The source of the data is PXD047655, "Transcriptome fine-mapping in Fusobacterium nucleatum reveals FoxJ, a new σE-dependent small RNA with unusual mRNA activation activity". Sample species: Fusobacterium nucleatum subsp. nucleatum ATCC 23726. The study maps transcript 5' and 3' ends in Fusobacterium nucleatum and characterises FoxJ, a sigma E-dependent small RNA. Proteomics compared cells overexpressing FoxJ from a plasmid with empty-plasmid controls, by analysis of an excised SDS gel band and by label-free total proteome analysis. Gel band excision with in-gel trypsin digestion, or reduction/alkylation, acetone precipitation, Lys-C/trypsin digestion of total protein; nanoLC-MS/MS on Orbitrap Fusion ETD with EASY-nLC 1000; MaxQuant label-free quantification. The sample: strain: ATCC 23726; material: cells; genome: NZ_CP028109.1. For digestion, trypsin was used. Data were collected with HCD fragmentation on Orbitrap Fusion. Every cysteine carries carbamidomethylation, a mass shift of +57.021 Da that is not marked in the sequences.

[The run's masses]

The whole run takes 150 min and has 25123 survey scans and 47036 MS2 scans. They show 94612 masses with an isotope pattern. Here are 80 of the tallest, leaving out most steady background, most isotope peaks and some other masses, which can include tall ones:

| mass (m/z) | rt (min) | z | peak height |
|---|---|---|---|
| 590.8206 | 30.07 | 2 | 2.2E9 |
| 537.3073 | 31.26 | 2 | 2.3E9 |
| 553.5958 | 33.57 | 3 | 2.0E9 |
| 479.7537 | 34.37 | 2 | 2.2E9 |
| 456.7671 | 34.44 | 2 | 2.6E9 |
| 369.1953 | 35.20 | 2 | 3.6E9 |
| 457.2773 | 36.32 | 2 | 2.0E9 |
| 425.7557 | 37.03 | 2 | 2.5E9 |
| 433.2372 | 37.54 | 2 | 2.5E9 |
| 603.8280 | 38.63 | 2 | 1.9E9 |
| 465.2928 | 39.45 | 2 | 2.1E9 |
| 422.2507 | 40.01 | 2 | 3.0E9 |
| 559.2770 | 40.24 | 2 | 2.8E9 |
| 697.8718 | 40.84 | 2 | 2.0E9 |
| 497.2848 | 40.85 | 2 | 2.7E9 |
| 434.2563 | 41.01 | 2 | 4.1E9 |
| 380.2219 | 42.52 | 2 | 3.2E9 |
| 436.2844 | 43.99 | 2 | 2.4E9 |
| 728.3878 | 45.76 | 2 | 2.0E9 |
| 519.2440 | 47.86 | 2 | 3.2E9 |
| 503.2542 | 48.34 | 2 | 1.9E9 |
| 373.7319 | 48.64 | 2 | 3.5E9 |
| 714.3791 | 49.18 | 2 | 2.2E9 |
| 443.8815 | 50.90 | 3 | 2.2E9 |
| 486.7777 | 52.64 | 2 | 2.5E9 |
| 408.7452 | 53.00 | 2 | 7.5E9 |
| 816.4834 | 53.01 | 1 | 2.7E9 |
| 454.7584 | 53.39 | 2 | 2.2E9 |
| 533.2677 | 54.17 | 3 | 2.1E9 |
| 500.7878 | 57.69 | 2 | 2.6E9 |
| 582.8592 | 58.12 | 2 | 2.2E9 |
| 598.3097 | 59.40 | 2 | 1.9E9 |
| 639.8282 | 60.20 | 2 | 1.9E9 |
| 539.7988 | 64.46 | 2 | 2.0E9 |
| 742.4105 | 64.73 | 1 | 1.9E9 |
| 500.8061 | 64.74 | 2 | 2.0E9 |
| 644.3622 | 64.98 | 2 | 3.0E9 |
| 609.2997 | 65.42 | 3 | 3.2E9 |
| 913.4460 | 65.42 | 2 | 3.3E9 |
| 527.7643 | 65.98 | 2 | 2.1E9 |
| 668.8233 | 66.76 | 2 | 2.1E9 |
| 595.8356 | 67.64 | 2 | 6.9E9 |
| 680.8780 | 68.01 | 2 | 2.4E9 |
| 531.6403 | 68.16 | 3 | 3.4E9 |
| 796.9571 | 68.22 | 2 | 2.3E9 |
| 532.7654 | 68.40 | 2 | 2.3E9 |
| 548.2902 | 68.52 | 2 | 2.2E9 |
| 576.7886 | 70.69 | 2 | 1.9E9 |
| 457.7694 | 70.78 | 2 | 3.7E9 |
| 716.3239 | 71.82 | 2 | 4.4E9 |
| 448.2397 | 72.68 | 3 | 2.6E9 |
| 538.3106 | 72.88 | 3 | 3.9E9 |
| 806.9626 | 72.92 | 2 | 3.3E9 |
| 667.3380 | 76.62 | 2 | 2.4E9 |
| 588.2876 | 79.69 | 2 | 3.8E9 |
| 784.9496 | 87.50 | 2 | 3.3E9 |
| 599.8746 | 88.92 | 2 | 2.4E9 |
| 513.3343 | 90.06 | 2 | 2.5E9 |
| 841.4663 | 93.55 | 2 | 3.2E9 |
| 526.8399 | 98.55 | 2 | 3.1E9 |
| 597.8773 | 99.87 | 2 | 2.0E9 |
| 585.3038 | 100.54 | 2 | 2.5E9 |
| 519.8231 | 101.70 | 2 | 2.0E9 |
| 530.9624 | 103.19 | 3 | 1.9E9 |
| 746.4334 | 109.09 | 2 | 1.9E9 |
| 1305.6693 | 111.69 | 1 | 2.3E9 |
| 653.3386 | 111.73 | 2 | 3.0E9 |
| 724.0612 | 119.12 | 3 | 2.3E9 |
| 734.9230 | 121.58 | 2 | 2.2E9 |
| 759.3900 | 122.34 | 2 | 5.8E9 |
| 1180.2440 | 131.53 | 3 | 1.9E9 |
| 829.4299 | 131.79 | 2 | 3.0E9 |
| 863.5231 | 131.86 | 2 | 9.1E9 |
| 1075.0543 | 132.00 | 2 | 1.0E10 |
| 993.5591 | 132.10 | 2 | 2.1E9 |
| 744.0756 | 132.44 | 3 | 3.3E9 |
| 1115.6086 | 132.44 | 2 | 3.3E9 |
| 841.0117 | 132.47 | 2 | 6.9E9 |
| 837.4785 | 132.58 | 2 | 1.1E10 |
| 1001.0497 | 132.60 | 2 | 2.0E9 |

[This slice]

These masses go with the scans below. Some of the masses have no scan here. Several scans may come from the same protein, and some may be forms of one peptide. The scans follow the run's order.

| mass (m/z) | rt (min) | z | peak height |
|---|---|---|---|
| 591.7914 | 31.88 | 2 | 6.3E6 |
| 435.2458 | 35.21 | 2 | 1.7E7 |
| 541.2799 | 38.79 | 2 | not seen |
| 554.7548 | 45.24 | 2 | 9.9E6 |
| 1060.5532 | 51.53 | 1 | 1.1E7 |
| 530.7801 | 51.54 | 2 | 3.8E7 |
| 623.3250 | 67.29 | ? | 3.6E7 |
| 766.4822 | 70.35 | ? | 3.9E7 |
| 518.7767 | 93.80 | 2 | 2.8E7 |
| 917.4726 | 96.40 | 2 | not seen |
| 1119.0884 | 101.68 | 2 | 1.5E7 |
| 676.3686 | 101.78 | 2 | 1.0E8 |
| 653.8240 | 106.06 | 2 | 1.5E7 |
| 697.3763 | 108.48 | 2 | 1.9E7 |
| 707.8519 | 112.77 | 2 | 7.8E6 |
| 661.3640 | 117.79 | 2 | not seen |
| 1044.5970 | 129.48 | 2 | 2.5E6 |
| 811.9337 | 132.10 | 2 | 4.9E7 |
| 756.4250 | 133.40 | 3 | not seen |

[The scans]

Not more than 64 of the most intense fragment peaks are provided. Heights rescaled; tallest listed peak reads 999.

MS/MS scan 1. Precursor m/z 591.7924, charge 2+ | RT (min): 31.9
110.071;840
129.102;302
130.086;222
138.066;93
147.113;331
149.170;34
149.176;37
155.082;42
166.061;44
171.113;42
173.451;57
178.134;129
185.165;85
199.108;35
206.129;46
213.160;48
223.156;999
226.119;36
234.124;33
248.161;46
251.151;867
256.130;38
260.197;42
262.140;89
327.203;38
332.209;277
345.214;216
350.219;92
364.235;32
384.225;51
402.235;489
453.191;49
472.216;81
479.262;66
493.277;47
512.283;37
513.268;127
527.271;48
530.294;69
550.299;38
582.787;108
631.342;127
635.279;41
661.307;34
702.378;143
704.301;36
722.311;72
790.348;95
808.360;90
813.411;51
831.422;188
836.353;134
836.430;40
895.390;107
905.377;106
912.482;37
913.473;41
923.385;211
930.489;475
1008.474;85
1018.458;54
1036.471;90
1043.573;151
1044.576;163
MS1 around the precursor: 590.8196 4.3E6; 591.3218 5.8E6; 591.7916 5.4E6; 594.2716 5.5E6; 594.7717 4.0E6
Best candidate: ERADYSNSIK - 99%
Annotation: [(129.10, "y_1-H2O+"), (130.09, "y_1-NH3+"), (147.11, "y_1+"), (260.20, "y_2+"), (453.19, "b_8-H2O++"), (472.22, "b_4+"), (527.27, "y_9++"), (530.29, "y_5-H2O+"), (582.79, "precursor-H2O++"), (635.28, "b_5+"), (704.30, "b_6-H2O+"), (722.31, "b_6+"), (808.36, "a_7+"), (836.35, "b_7+"), (895.39, "a_8+"), (905.38, "b_8-H2O+"), (923.39, "b_8+"), (1008.47, "a_9+"), (1018.46, "b_9-H2O+"), (1036.47, "b_9+")]
Probable co-eluting peptide: HLVEATQGPTK (2+, m/z 590.82): y_2+ 248.16, b_2+ 251.15, y_3+ 345.21, b_3+ 350.22, y_4+ 402.24, b_4+ 479.26, b_5+ 550.30, y_6+ 631.34, y_7+ 702.38, y_8+ 831.42, b_8+ 836.43, y_9+ 930.49, y_10+ 1043.57

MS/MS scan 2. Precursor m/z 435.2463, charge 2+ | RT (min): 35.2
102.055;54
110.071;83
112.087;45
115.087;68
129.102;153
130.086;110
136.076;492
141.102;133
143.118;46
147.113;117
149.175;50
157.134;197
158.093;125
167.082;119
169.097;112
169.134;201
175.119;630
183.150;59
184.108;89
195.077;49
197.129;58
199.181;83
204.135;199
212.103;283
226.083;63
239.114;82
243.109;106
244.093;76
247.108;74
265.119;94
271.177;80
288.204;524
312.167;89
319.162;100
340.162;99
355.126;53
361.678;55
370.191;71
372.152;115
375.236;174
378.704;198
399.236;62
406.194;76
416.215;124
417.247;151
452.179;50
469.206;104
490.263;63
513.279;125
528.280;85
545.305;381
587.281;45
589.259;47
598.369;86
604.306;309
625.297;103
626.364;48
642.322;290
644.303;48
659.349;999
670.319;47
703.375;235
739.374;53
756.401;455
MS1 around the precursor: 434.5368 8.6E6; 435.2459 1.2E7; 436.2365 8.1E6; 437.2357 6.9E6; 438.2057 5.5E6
Best candidate: IPNQEIR - 99%
Annotation: [(102.06, "imm. E"), (112.09, "imm. R-NH3"), (158.09, "y_1-NH3+"), (175.12, "y_1+"), (183.15, "a_2+"), (184.11, "int. PN-CO"), (212.10, "int. PN"), (243.11, "int. NQ"), (271.18, "y_2-NH3+"), (288.20, "y_2+"), (340.16, "int. PNQ"), (370.19, "y_6-NH3++"), (372.15, "int. NQE"), (378.70, "y_6++"), (399.24, "y_3-H2O+"), (417.25, "y_3+"), (469.21, "int. PNQE"), (528.28, "y_4-NH3+"), (545.31, "y_4+"), (642.32, "y_5-NH3+"), (659.35, "y_5+"), (739.37, "y_6-NH3+"), (756.40, "y_6+")]

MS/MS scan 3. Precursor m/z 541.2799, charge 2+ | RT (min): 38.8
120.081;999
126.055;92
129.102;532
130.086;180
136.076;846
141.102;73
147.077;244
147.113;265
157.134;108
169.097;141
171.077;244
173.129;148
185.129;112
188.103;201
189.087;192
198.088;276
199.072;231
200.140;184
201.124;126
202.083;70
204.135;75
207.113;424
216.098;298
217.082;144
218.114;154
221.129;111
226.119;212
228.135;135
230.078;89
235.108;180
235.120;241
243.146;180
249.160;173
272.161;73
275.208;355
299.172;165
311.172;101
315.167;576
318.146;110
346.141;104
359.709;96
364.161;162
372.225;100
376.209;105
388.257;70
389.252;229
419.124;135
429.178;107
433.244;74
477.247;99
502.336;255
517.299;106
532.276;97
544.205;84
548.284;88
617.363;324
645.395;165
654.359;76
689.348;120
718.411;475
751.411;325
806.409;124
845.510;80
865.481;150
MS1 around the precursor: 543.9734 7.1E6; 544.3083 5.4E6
Best candidate: ESFTDINKK - 99%
Annotation: [(120.08, "imm. F"), (129.10, "y_1-H2O+"), (130.09, "y_1-NH3+"), (147.11, "y_1+"), (189.09, "a_2+"), (199.07, "b_2-H2O+"), (217.08, "b_2+"), (275.21, "y_2+"), (346.14, "b_3-H2O+"), (359.71, "y_6++"), (372.23, "y_3-NH3+"), (389.25, "y_3+"), (433.24, "y_7++"), (502.34, "y_4+"), (532.28, "precursor-H2O++"), (617.36, "y_5+"), (718.41, "y_6+"), (865.48, "y_7+")]

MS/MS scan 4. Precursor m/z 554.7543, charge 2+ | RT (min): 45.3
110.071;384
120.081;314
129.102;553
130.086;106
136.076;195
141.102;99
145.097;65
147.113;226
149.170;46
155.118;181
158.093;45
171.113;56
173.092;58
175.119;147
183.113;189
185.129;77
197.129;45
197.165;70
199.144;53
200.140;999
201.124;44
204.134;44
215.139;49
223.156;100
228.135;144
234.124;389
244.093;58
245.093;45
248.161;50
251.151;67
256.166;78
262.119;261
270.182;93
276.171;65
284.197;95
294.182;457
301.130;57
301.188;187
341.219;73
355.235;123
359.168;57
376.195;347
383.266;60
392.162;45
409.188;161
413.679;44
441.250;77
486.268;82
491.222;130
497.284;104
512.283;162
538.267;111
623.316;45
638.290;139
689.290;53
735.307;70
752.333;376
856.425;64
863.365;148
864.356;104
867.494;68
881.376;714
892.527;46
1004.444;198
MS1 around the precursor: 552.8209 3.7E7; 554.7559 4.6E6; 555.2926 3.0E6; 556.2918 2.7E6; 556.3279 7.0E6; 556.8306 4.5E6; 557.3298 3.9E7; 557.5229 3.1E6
Best candidate: NIENFDNSR - 99%
Annotation: [(120.08, "imm. F"), (158.09, "y_1-NH3+"), (175.12, "y_1+"), (200.14, "a_2+"), (228.14, "b_2+"), (359.17, "y_3-NH3+"), (376.20, "y_3+"), (491.22, "y_4+"), (638.29, "y_5+"), (735.31, "y_6-NH3+"), (752.33, "y_6+"), (863.37, "y_7-H2O+"), (864.36, "y_7-NH3+"), (881.38, "y_7+")]

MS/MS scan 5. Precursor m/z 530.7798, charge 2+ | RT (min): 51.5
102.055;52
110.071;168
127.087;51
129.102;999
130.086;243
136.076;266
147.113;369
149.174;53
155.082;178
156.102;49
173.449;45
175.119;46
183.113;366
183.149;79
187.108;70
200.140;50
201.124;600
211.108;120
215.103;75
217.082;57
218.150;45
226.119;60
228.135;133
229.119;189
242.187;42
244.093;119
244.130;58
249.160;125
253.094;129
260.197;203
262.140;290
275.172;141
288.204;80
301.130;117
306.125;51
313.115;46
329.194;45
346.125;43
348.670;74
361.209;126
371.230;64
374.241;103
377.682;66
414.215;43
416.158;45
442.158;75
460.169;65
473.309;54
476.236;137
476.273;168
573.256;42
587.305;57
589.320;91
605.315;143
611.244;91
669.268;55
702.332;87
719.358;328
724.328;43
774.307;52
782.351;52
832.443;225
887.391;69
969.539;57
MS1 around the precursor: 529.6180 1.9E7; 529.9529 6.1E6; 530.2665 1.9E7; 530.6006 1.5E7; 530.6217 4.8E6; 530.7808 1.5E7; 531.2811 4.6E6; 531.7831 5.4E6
Best candidate: EVLNESELK - 99%
Annotation: [(102.06, "a_1+"), (129.10, "y_1-H2O+"), (130.09, "y_1-NH3+"), (147.11, "y_1+"), (201.12, "a_2+"), (211.11, "b_2-H2O+"), (229.12, "b_2+"), (242.19, "y_2-H2O+"), (260.20, "y_2+"), (346.13, "int. ESE"), (371.23, "y_3-H2O+"), (460.17, "int. NESE"), (476.27, "y_4+"), (587.31, "y_5-H2O+"), (605.32, "y_5+"), (702.33, "y_6-NH3+"), (719.36, "y_6+"), (832.44, "y_7+")]

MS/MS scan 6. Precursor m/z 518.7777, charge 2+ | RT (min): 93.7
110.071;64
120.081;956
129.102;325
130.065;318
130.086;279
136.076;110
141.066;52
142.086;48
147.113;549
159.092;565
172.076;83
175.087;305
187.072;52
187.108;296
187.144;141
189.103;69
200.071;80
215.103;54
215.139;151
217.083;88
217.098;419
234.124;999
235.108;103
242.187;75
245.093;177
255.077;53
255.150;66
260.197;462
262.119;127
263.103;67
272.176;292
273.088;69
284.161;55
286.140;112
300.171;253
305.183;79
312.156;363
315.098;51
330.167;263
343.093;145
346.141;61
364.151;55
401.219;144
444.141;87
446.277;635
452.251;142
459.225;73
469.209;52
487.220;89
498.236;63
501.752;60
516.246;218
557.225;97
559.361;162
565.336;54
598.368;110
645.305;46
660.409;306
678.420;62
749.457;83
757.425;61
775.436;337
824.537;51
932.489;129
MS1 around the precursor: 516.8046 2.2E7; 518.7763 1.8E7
Best candidate: NFDTIWLK - 99%
Annotation: [(120.08, "imm. F"), (129.10, "y_1-H2O+"), (130.09, "y_1-NH3+"), (147.11, "y_1+"), (159.09, "imm. W"), (187.14, "int. TI-CO"), (215.14, "int. TI"), (217.08, "int. DT"), (234.12, "a_2+"), (235.11, "int. FD-CO"), (242.19, "y_2-H2O+"), (245.09, "b_2-NH3+"), (260.20, "y_2+"), (262.12, "b_2+"), (263.10, "int. FD"), (272.18, "int. IW-CO"), (300.17, "int. IW"), (312.16, "int. DTI-H2O"), (330.17, "int. DTI"), (346.14, "int. FDT-H2O"), (364.15, "int. FDT"), (401.22, "int. TIW"), (446.28, "y_3+"), (516.25, "int. DTIW"), (559.36, "y_4+"), (660.41, "y_5+"), (757.43, "y_6-H2O+"), (775.44, "y_6+")]

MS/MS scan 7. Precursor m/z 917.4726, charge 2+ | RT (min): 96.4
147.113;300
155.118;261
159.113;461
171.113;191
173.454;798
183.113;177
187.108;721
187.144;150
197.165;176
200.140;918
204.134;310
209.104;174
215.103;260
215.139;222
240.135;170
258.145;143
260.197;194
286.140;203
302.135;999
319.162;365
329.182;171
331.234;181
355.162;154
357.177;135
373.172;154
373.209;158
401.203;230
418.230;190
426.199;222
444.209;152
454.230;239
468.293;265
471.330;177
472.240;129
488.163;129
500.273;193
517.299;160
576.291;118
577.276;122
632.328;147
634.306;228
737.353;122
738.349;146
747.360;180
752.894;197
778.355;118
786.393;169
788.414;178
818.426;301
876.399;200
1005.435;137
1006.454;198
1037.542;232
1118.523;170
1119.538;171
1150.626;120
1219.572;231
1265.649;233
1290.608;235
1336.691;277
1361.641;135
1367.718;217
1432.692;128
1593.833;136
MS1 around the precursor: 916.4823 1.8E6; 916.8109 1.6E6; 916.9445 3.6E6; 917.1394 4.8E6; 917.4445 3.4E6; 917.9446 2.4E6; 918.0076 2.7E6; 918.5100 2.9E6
Best candidate: unassigned
Some peaks fit a peptide that may have been co-isolated: SVDVAAATLEEDDQELK (2+, m/z 916.94): y_1+ 147.11, b_2+ 187.11, y_2+ 260.20, b_3+ 302.14, b_4+ 401.20, b_5+ 472.24, y_4+ 517.30, y_5+ 632.33, y_7+ 876.40, y_8+ 1005.44, y_9+ 1118.52, y_10+ 1219.57, y_11+ 1290.61, y_12+ 1361.64

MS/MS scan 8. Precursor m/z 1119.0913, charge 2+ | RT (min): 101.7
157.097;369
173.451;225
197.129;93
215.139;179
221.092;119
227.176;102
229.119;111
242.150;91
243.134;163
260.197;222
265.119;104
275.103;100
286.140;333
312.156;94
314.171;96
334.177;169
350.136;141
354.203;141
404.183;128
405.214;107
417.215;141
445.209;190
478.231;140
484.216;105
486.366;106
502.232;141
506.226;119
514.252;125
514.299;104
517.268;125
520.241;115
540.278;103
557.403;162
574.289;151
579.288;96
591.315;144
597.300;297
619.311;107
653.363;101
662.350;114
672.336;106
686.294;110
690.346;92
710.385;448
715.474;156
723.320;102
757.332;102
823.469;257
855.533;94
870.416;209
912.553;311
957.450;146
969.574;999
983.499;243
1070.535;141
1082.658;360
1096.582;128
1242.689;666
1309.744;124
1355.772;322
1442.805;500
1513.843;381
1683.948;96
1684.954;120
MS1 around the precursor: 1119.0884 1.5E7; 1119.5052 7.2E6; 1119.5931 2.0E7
Best candidate: no reliable match

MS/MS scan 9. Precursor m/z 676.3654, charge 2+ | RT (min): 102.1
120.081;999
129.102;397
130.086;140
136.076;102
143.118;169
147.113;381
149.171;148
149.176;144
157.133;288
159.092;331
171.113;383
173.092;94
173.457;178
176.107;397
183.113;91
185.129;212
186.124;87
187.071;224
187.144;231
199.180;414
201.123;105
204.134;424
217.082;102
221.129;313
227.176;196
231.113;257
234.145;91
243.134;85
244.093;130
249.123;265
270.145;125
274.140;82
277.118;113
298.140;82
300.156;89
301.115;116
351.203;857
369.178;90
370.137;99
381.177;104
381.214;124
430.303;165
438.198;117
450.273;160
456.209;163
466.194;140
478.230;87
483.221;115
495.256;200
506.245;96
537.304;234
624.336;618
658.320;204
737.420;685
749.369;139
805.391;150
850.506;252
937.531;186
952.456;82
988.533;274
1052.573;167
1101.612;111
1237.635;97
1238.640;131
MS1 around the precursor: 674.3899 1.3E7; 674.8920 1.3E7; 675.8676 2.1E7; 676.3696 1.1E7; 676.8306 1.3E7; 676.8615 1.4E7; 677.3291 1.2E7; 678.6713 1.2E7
Best candidate: none found
Some peaks fit a peptide that may have been co-isolated: IGENSIISSVFGK (2+, m/z 675.87): y_1+ 147.11, b_2+ 171.11, y_2+ 204.13, b_3+ 300.16, y_3+ 351.20, y_4+ 450.27, y_5+ 537.30, y_6+ 624.34, y_7+ 737.42, y_8+ 850.51, y_9+ 937.53, y_12+ 1237.64

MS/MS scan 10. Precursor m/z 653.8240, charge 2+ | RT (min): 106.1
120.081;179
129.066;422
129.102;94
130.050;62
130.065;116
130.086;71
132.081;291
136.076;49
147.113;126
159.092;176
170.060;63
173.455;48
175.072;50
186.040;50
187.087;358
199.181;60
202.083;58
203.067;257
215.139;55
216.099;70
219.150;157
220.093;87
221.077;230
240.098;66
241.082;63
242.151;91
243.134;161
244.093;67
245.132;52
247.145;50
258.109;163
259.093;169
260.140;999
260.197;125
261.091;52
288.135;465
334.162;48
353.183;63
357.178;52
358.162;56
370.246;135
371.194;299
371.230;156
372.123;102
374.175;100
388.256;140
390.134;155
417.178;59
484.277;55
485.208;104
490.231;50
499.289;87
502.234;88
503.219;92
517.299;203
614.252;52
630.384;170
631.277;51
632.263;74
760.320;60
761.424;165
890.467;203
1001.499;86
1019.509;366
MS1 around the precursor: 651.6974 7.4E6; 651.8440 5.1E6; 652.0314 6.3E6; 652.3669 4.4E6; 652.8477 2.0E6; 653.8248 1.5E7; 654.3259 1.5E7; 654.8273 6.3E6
Best candidate: TWEEMLEQIK - 99%
Annotation: [(129.10, "y_1-H2O+"), (130.09, "y_1-NH3+"), (147.11, "y_1+"), (159.09, "imm. W"), (215.14, "int. LE-CO"), (240.10, "int. EQ-H2O"), (241.08, "int. EE-H2O"), (242.15, "int. QI"), (243.13, "int. LE"), (245.13, "int. ML"), (258.11, "int. EQ"), (259.09, "int. EE"), (260.14, "a_2+"), (260.20, "y_2+"), (261.09, "int. EM"), (288.14, "b_2+"), (353.18, "int. LEQ-H2O"), (370.25, "y_3-H2O+"), (371.19, "int. LEQ"), (371.23, "y_3-NH3+"), (372.12, "int. EEM-H2O"), (374.18, "int. EML"), (388.26, "y_3+"), (390.13, "int. EEM"), (417.18, "b_3+"), (484.28, "int. LEQI"), (499.29, "y_4-H2O+"), (502.23, "int. MLEQ"), (503.22, "int. EEML"), (517.30, "y_4+"), (630.38, "y_5+"), (761.42, "y_6+"), (890.47, "y_7+"), (1001.50, "y_8-H2O+"), (1019.51, "y_8+")]

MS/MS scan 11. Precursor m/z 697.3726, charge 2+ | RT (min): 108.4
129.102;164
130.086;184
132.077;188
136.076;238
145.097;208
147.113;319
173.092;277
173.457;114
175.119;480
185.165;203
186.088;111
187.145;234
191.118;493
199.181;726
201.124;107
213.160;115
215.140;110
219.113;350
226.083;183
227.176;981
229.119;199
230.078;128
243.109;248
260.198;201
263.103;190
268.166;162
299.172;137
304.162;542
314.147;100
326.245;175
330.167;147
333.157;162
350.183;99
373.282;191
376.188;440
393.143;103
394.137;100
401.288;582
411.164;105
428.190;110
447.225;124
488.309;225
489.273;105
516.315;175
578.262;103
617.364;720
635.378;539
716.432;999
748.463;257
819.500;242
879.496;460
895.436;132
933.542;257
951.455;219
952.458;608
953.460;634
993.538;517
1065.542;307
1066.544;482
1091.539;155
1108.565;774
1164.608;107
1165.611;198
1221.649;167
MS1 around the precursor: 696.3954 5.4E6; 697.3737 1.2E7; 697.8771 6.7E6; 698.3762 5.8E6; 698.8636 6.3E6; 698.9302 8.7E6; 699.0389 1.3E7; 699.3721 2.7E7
Best candidate: FANQNAIFDLIK - 90%
Annotation: [(129.10, "y_1-H2O+"), (130.09, "y_1-NH3+"), (147.11, "y_1+"), (191.12, "a_2+"), (219.11, "b_2+"), (260.20, "y_2+"), (299.17, "int. NAI"), (314.15, "int. ANQ"), (333.16, "b_3+"), (373.28, "y_3+"), (376.19, "int. IFD"), (428.19, "int. ANQN"), (447.23, "int. AIFD"), (488.31, "y_4+"), (489.27, "int. IFDL"), (617.36, "y_5-H2O+"), (635.38, "y_5+"), (748.46, "y_6+"), (819.50, "y_7+"), (933.54, "y_8+")]

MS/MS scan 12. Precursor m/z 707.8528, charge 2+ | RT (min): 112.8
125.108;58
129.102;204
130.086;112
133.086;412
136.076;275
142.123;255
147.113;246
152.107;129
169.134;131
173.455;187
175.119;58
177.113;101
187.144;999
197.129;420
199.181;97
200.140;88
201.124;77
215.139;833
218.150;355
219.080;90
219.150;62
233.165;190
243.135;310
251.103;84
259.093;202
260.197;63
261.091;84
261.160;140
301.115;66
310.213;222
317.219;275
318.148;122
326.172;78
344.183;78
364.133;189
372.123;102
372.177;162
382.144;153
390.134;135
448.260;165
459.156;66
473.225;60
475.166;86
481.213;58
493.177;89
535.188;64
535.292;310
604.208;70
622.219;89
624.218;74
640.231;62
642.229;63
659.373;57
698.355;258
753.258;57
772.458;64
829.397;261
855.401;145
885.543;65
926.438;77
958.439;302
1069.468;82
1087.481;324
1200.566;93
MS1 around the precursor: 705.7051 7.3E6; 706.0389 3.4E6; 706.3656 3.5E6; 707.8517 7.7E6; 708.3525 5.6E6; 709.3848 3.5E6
Best candidate: LTIEEMYSMVAK - 70%; LTLEEMYSMVAK - 25%
The I/L forms fit the peaks equally well.
Annotation (first sequence): [(129.10, "y_1-H2O+"), (130.09, "y_1-NH3+"), (136.08, "imm. Y"), (147.11, "y_1+"), (187.14, "a_2+"), (197.13, "b_2-H2O+"), (200.14, "y_2-H2O+"), (201.12, "y_2-NH3+"), (215.14, "b_2+"), (218.15, "y_2+"), (219.08, "int. SM"), (243.14, "int. IE"), (251.10, "int. YS"), (259.09, "int. EE"), (261.09, "int. EM"), (310.21, "b_3-H2O+"), (317.22, "y_3+"), (318.15, "int. SMV"), (326.17, "int. TIE-H2O"), (344.18, "int. TIE"), (364.13, "int. MYS-H2O"), (372.12, "int. EEM-H2O"), (372.18, "int. IEE"), (382.14, "int. MYS"), (390.13, "int. EEM"), (448.26, "y_4+"), (473.23, "int. TIEE"), (481.21, "int. YSMV"), (535.29, "y_5+"), (698.36, "y_6+"), (829.40, "y_7+"), (958.44, "y_8+"), (1069.47, "y_9-H2O+"), (1087.48, "y_9+"), (1200.57, "y_10+")]

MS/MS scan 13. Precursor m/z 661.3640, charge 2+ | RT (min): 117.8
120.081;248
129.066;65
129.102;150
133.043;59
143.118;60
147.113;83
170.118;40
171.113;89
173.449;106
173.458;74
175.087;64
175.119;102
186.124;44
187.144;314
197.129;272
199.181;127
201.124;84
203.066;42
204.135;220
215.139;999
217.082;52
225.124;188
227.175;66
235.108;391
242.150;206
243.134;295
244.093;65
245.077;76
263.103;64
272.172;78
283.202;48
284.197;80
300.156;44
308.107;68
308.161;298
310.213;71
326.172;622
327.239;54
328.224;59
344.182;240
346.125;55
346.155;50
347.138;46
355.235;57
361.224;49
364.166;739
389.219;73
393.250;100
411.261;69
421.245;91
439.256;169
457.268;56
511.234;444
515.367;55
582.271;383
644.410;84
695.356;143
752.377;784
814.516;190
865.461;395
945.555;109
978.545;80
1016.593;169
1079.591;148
Best candidate: EITLLGLAFCGK - 99%
Annotation: [(120.08, "imm. F"), (129.10, "y_1-H2O+"), (133.04, "imm. C(cam)"), (143.12, "int. LG-CO"), (147.11, "y_1+"), (171.11, "int. LG"), (186.12, "y_2-H2O+"), (199.18, "int. LL-CO"), (204.14, "y_2+"), (215.14, "a_2+"), (225.12, "b_2-H2O+"), (227.18, "int. LL"), (242.15, "int. GLA"), (243.13, "b_2+"), (284.20, "int. LLG"), (308.11, "int. FC"), (310.21, "int. ITL-H2O"), (326.17, "b_3-H2O+"), (328.22, "int. ITL"), (344.18, "b_3+"), (346.16, "y_3-H2O+"), (347.14, "y_3-NH3+"), (355.24, "int. LGLA"), (364.17, "y_3+"), (389.22, "int. GLAF"), (439.26, "b_4-H2O+"), (457.27, "b_4+"), (511.23, "y_4+"), (582.27, "y_5+"), (695.36, "y_6+"), (752.38, "y_7+"), (865.46, "y_8+"), (978.55, "y_9+"), (1079.59, "y_10+")]

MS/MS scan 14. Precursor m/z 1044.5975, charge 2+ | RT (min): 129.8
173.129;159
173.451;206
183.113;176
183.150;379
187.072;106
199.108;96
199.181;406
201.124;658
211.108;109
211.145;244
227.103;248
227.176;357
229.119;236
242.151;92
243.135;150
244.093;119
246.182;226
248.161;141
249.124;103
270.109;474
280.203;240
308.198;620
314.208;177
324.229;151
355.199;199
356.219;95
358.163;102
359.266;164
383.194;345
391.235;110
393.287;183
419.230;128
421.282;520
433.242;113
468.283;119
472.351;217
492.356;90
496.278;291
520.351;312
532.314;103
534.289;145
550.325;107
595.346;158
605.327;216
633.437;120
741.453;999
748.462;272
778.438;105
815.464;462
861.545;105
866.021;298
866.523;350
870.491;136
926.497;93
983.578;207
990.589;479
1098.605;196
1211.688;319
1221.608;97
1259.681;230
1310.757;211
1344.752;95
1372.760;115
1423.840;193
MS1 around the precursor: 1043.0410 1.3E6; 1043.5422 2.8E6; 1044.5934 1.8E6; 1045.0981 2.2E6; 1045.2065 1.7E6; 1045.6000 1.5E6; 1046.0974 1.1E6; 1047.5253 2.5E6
Best candidate: EVEPPIIVLDLEPGDIIVK - 99%
Annotation: [(201.12, "a_2+"), (211.11, "b_2-H2O+"), (229.12, "b_2+"), (246.18, "y_2+"), (270.11, "int. PGD"), (308.20, "int. PPI"), (324.23, "int. PII"), (358.16, "b_3+"), (359.27, "y_3+"), (383.19, "int. PGDI"), (421.28, "int. PPII"), (472.35, "y_4+"), (496.28, "int. PGDII"), (520.35, "int. PPIIV"), (595.35, "int. PGDIIV"), (633.44, "int. PPIIVL"), (741.45, "y_7+"), (778.44, "b_7+"), (866.02, "y_16++"), (866.52, "y_16++ iso1"), (870.49, "y_8+"), (983.58, "y_9+"), (990.59, "b_9+"), (1098.61, "y_10+"), (1211.69, "y_11+"), (1310.76, "y_12+"), (1423.84, "y_13+")]

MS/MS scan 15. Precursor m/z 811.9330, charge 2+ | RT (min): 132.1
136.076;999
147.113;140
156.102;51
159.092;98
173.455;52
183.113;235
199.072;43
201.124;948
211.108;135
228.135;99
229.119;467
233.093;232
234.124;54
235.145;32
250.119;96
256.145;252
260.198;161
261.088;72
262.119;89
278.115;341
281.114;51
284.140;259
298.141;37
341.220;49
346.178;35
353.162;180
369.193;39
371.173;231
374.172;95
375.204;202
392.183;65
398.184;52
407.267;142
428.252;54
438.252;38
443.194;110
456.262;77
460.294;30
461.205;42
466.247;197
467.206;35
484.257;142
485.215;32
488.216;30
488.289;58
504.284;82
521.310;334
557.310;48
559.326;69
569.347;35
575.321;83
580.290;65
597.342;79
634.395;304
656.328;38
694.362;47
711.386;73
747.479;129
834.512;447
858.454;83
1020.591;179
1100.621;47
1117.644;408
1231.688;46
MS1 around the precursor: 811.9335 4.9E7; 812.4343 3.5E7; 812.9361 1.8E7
Best candidate: EVYNPWSIINFLK - 99%
Annotation: [(136.08, "imm. Y"), (147.11, "y_1+"), (159.09, "imm. W"), (201.12, "a_2+"), (211.11, "b_2-H2O+"), (228.14, "int. IN"), (229.12, "b_2+"), (234.12, "int. NF-CO"), (250.12, "int. YN-CO"), (256.15, "int. PW-CO"), (260.20, "y_2+"), (262.12, "int. NF"), (278.12, "int. YN"), (284.14, "int. PW"), (341.22, "int. IIN"), (353.16, "int. PWS-H2O"), (371.17, "int. PWS"), (374.17, "b_3-H2O+"), (375.20, "int. INF"), (392.18, "b_3+"), (398.18, "int. NPW"), (407.27, "y_3+"), (428.25, "int. SIIN"), (484.26, "int. PWSI"), (485.22, "int. NPWS"), (488.22, "b_4-H2O+"), (488.29, "int. IINF"), (504.28, "y_4-NH3+"), (521.31, "y_4+"), (559.33, "y_9++"), (597.34, "int. PWSII"), (634.40, "y_5+"), (711.39, "int. PWSIIN"), (747.48, "y_6+"), (834.51, "y_7+"), (1020.59, "y_8+"), (1100.62, "y_9-NH3+"), (1117.64, "y_9+"), (1231.69, "y_10+")]

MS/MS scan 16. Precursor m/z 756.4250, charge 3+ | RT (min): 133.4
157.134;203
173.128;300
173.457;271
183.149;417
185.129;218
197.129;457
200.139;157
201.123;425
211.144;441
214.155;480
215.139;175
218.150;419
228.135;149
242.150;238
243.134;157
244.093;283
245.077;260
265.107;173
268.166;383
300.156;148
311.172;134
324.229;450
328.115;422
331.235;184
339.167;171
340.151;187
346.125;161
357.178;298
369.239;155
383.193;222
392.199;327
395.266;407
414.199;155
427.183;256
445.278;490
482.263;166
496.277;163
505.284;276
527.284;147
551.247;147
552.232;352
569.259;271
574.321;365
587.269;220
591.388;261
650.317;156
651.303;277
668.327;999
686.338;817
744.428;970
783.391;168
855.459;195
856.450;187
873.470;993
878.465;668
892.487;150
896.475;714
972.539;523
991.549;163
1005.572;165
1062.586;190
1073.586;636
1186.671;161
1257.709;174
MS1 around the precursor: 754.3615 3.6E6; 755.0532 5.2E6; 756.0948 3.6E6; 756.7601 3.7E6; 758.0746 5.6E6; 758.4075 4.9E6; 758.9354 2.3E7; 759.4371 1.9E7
Best candidate: QIDETVPIIALTVEGLENIAK picked at isotope +1 - 99%
Annotation: [(157.13, "int. IA-CO"), (183.15, "int. PI-CO"), (185.13, "int. IA"), (197.13, "int. VP"), (200.14, "y_2-H2O+"), (201.12, "y_2-NH3+"), (211.14, "int. PI"), (214.16, "a_2+"), (215.14, "int. LT"), (218.15, "y_2+"), (228.14, "int. NI"), (242.15, "b_2+"), (243.13, "int. LE"), (244.09, "int. EN"), (245.08, "int. DE"), (300.16, "int. EGL"), (324.23, "int. PII"), (328.12, "int. DET-H2O"), (331.24, "y_3+"), (339.17, "b_3-H2O+"), (340.15, "b_3-NH3+"), (346.13, "int. DET"), (357.18, "b_3+"), (395.27, "int. PIIA"), (414.20, "int. GLEN"), (445.28, "y_4+"), (569.26, "b_5-H2O+"), (574.32, "y_5+"), (587.27, "b_5+"), (668.33, "b_6-H2O+"), (686.34, "b_6+"), (744.43, "y_7+"), (783.39, "b_7+"), (855.46, "y_8-H2O+"), (856.45, "y_8-NH3+"), (873.47, "y_8+"), (878.47, "b_8-H2O+"), (896.48, "b_8+"), (972.54, "y_9+"), (991.55, "b_9-H2O+"), (1062.59, "b_10-H2O+"), (1073.59, "y_10+"), (1186.67, "y_11+"), (1257.71, "y_12+")]

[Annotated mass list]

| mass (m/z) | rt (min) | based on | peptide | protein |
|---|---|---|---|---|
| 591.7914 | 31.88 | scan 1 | ERADYSNSIK | AAA-ATPase-like domain-containing protein (D5RAT5) |
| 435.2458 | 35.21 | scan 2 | IPNQEIR | AAA-ATPase-like domain-containing protein (D5RAT5) |
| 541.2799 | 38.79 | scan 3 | ESFTDINKK | mutL |
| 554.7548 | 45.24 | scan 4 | NIENFDNSR | mutL |
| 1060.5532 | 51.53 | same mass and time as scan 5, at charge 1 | EVLNESELK | AAA-ATPase-like domain-containing protein (D5RAT5) |
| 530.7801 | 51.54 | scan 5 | EVLNESELK | AAA-ATPase-like domain-containing protein (D5RAT5) |
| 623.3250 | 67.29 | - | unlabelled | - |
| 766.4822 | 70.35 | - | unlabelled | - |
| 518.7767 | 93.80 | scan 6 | NFDTIWLK | AAA-ATPase-like domain-containing protein (D5RAT5) |
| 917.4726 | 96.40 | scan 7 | unlabelled | - |
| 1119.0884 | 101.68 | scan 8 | unlabelled | - |
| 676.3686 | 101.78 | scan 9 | unlabelled | - |
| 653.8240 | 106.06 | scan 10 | TWEEMLEQIK | AAA-ATPase-like domain-containing protein (D5RAT5) |
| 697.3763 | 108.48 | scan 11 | FANQNAIFDLIK | mutL |
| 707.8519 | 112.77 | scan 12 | LTIEEMYSMVAK (I or L uncertain) | mutL |
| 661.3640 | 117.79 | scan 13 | EITLLGLAFCGK | AAA-ATPase-like domain-containing protein (D5RAT5) |
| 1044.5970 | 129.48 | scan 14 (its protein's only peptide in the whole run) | EVEPPIIVLDLEPGDIIVK | Uncharacterized protein (D5RFL0) (rests on one peptide) |
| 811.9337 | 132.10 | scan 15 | EVYNPWSIINFLK | AAA-ATPase-like domain-containing protein (D5RAT5) |
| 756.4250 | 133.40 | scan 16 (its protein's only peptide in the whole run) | QIDETVPIIALTVEGLENIAK picked at isotope +1 | Response regulator receiver domain protein (D5REI4) (rests on one peptide) |

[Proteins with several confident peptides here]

- Scans 1, 2, 5, 6, 10, 13 and 15: 7 peptides of AAA-ATPase-like domain-containing protein (HMPREF0397_0320, D5RAT5). These scans cover residues 103-112, 127-143, 145-154, 282-294, 379-385 and 522-533 of its 540 residues.
- Scans 3, 4, 11 and 12: 4 peptides of DNA mismatch repair protein MutL (mutL, D5RD84). These scans cover residues 298-309, 378-386, 412-420 and 595-606 of its 637 residues.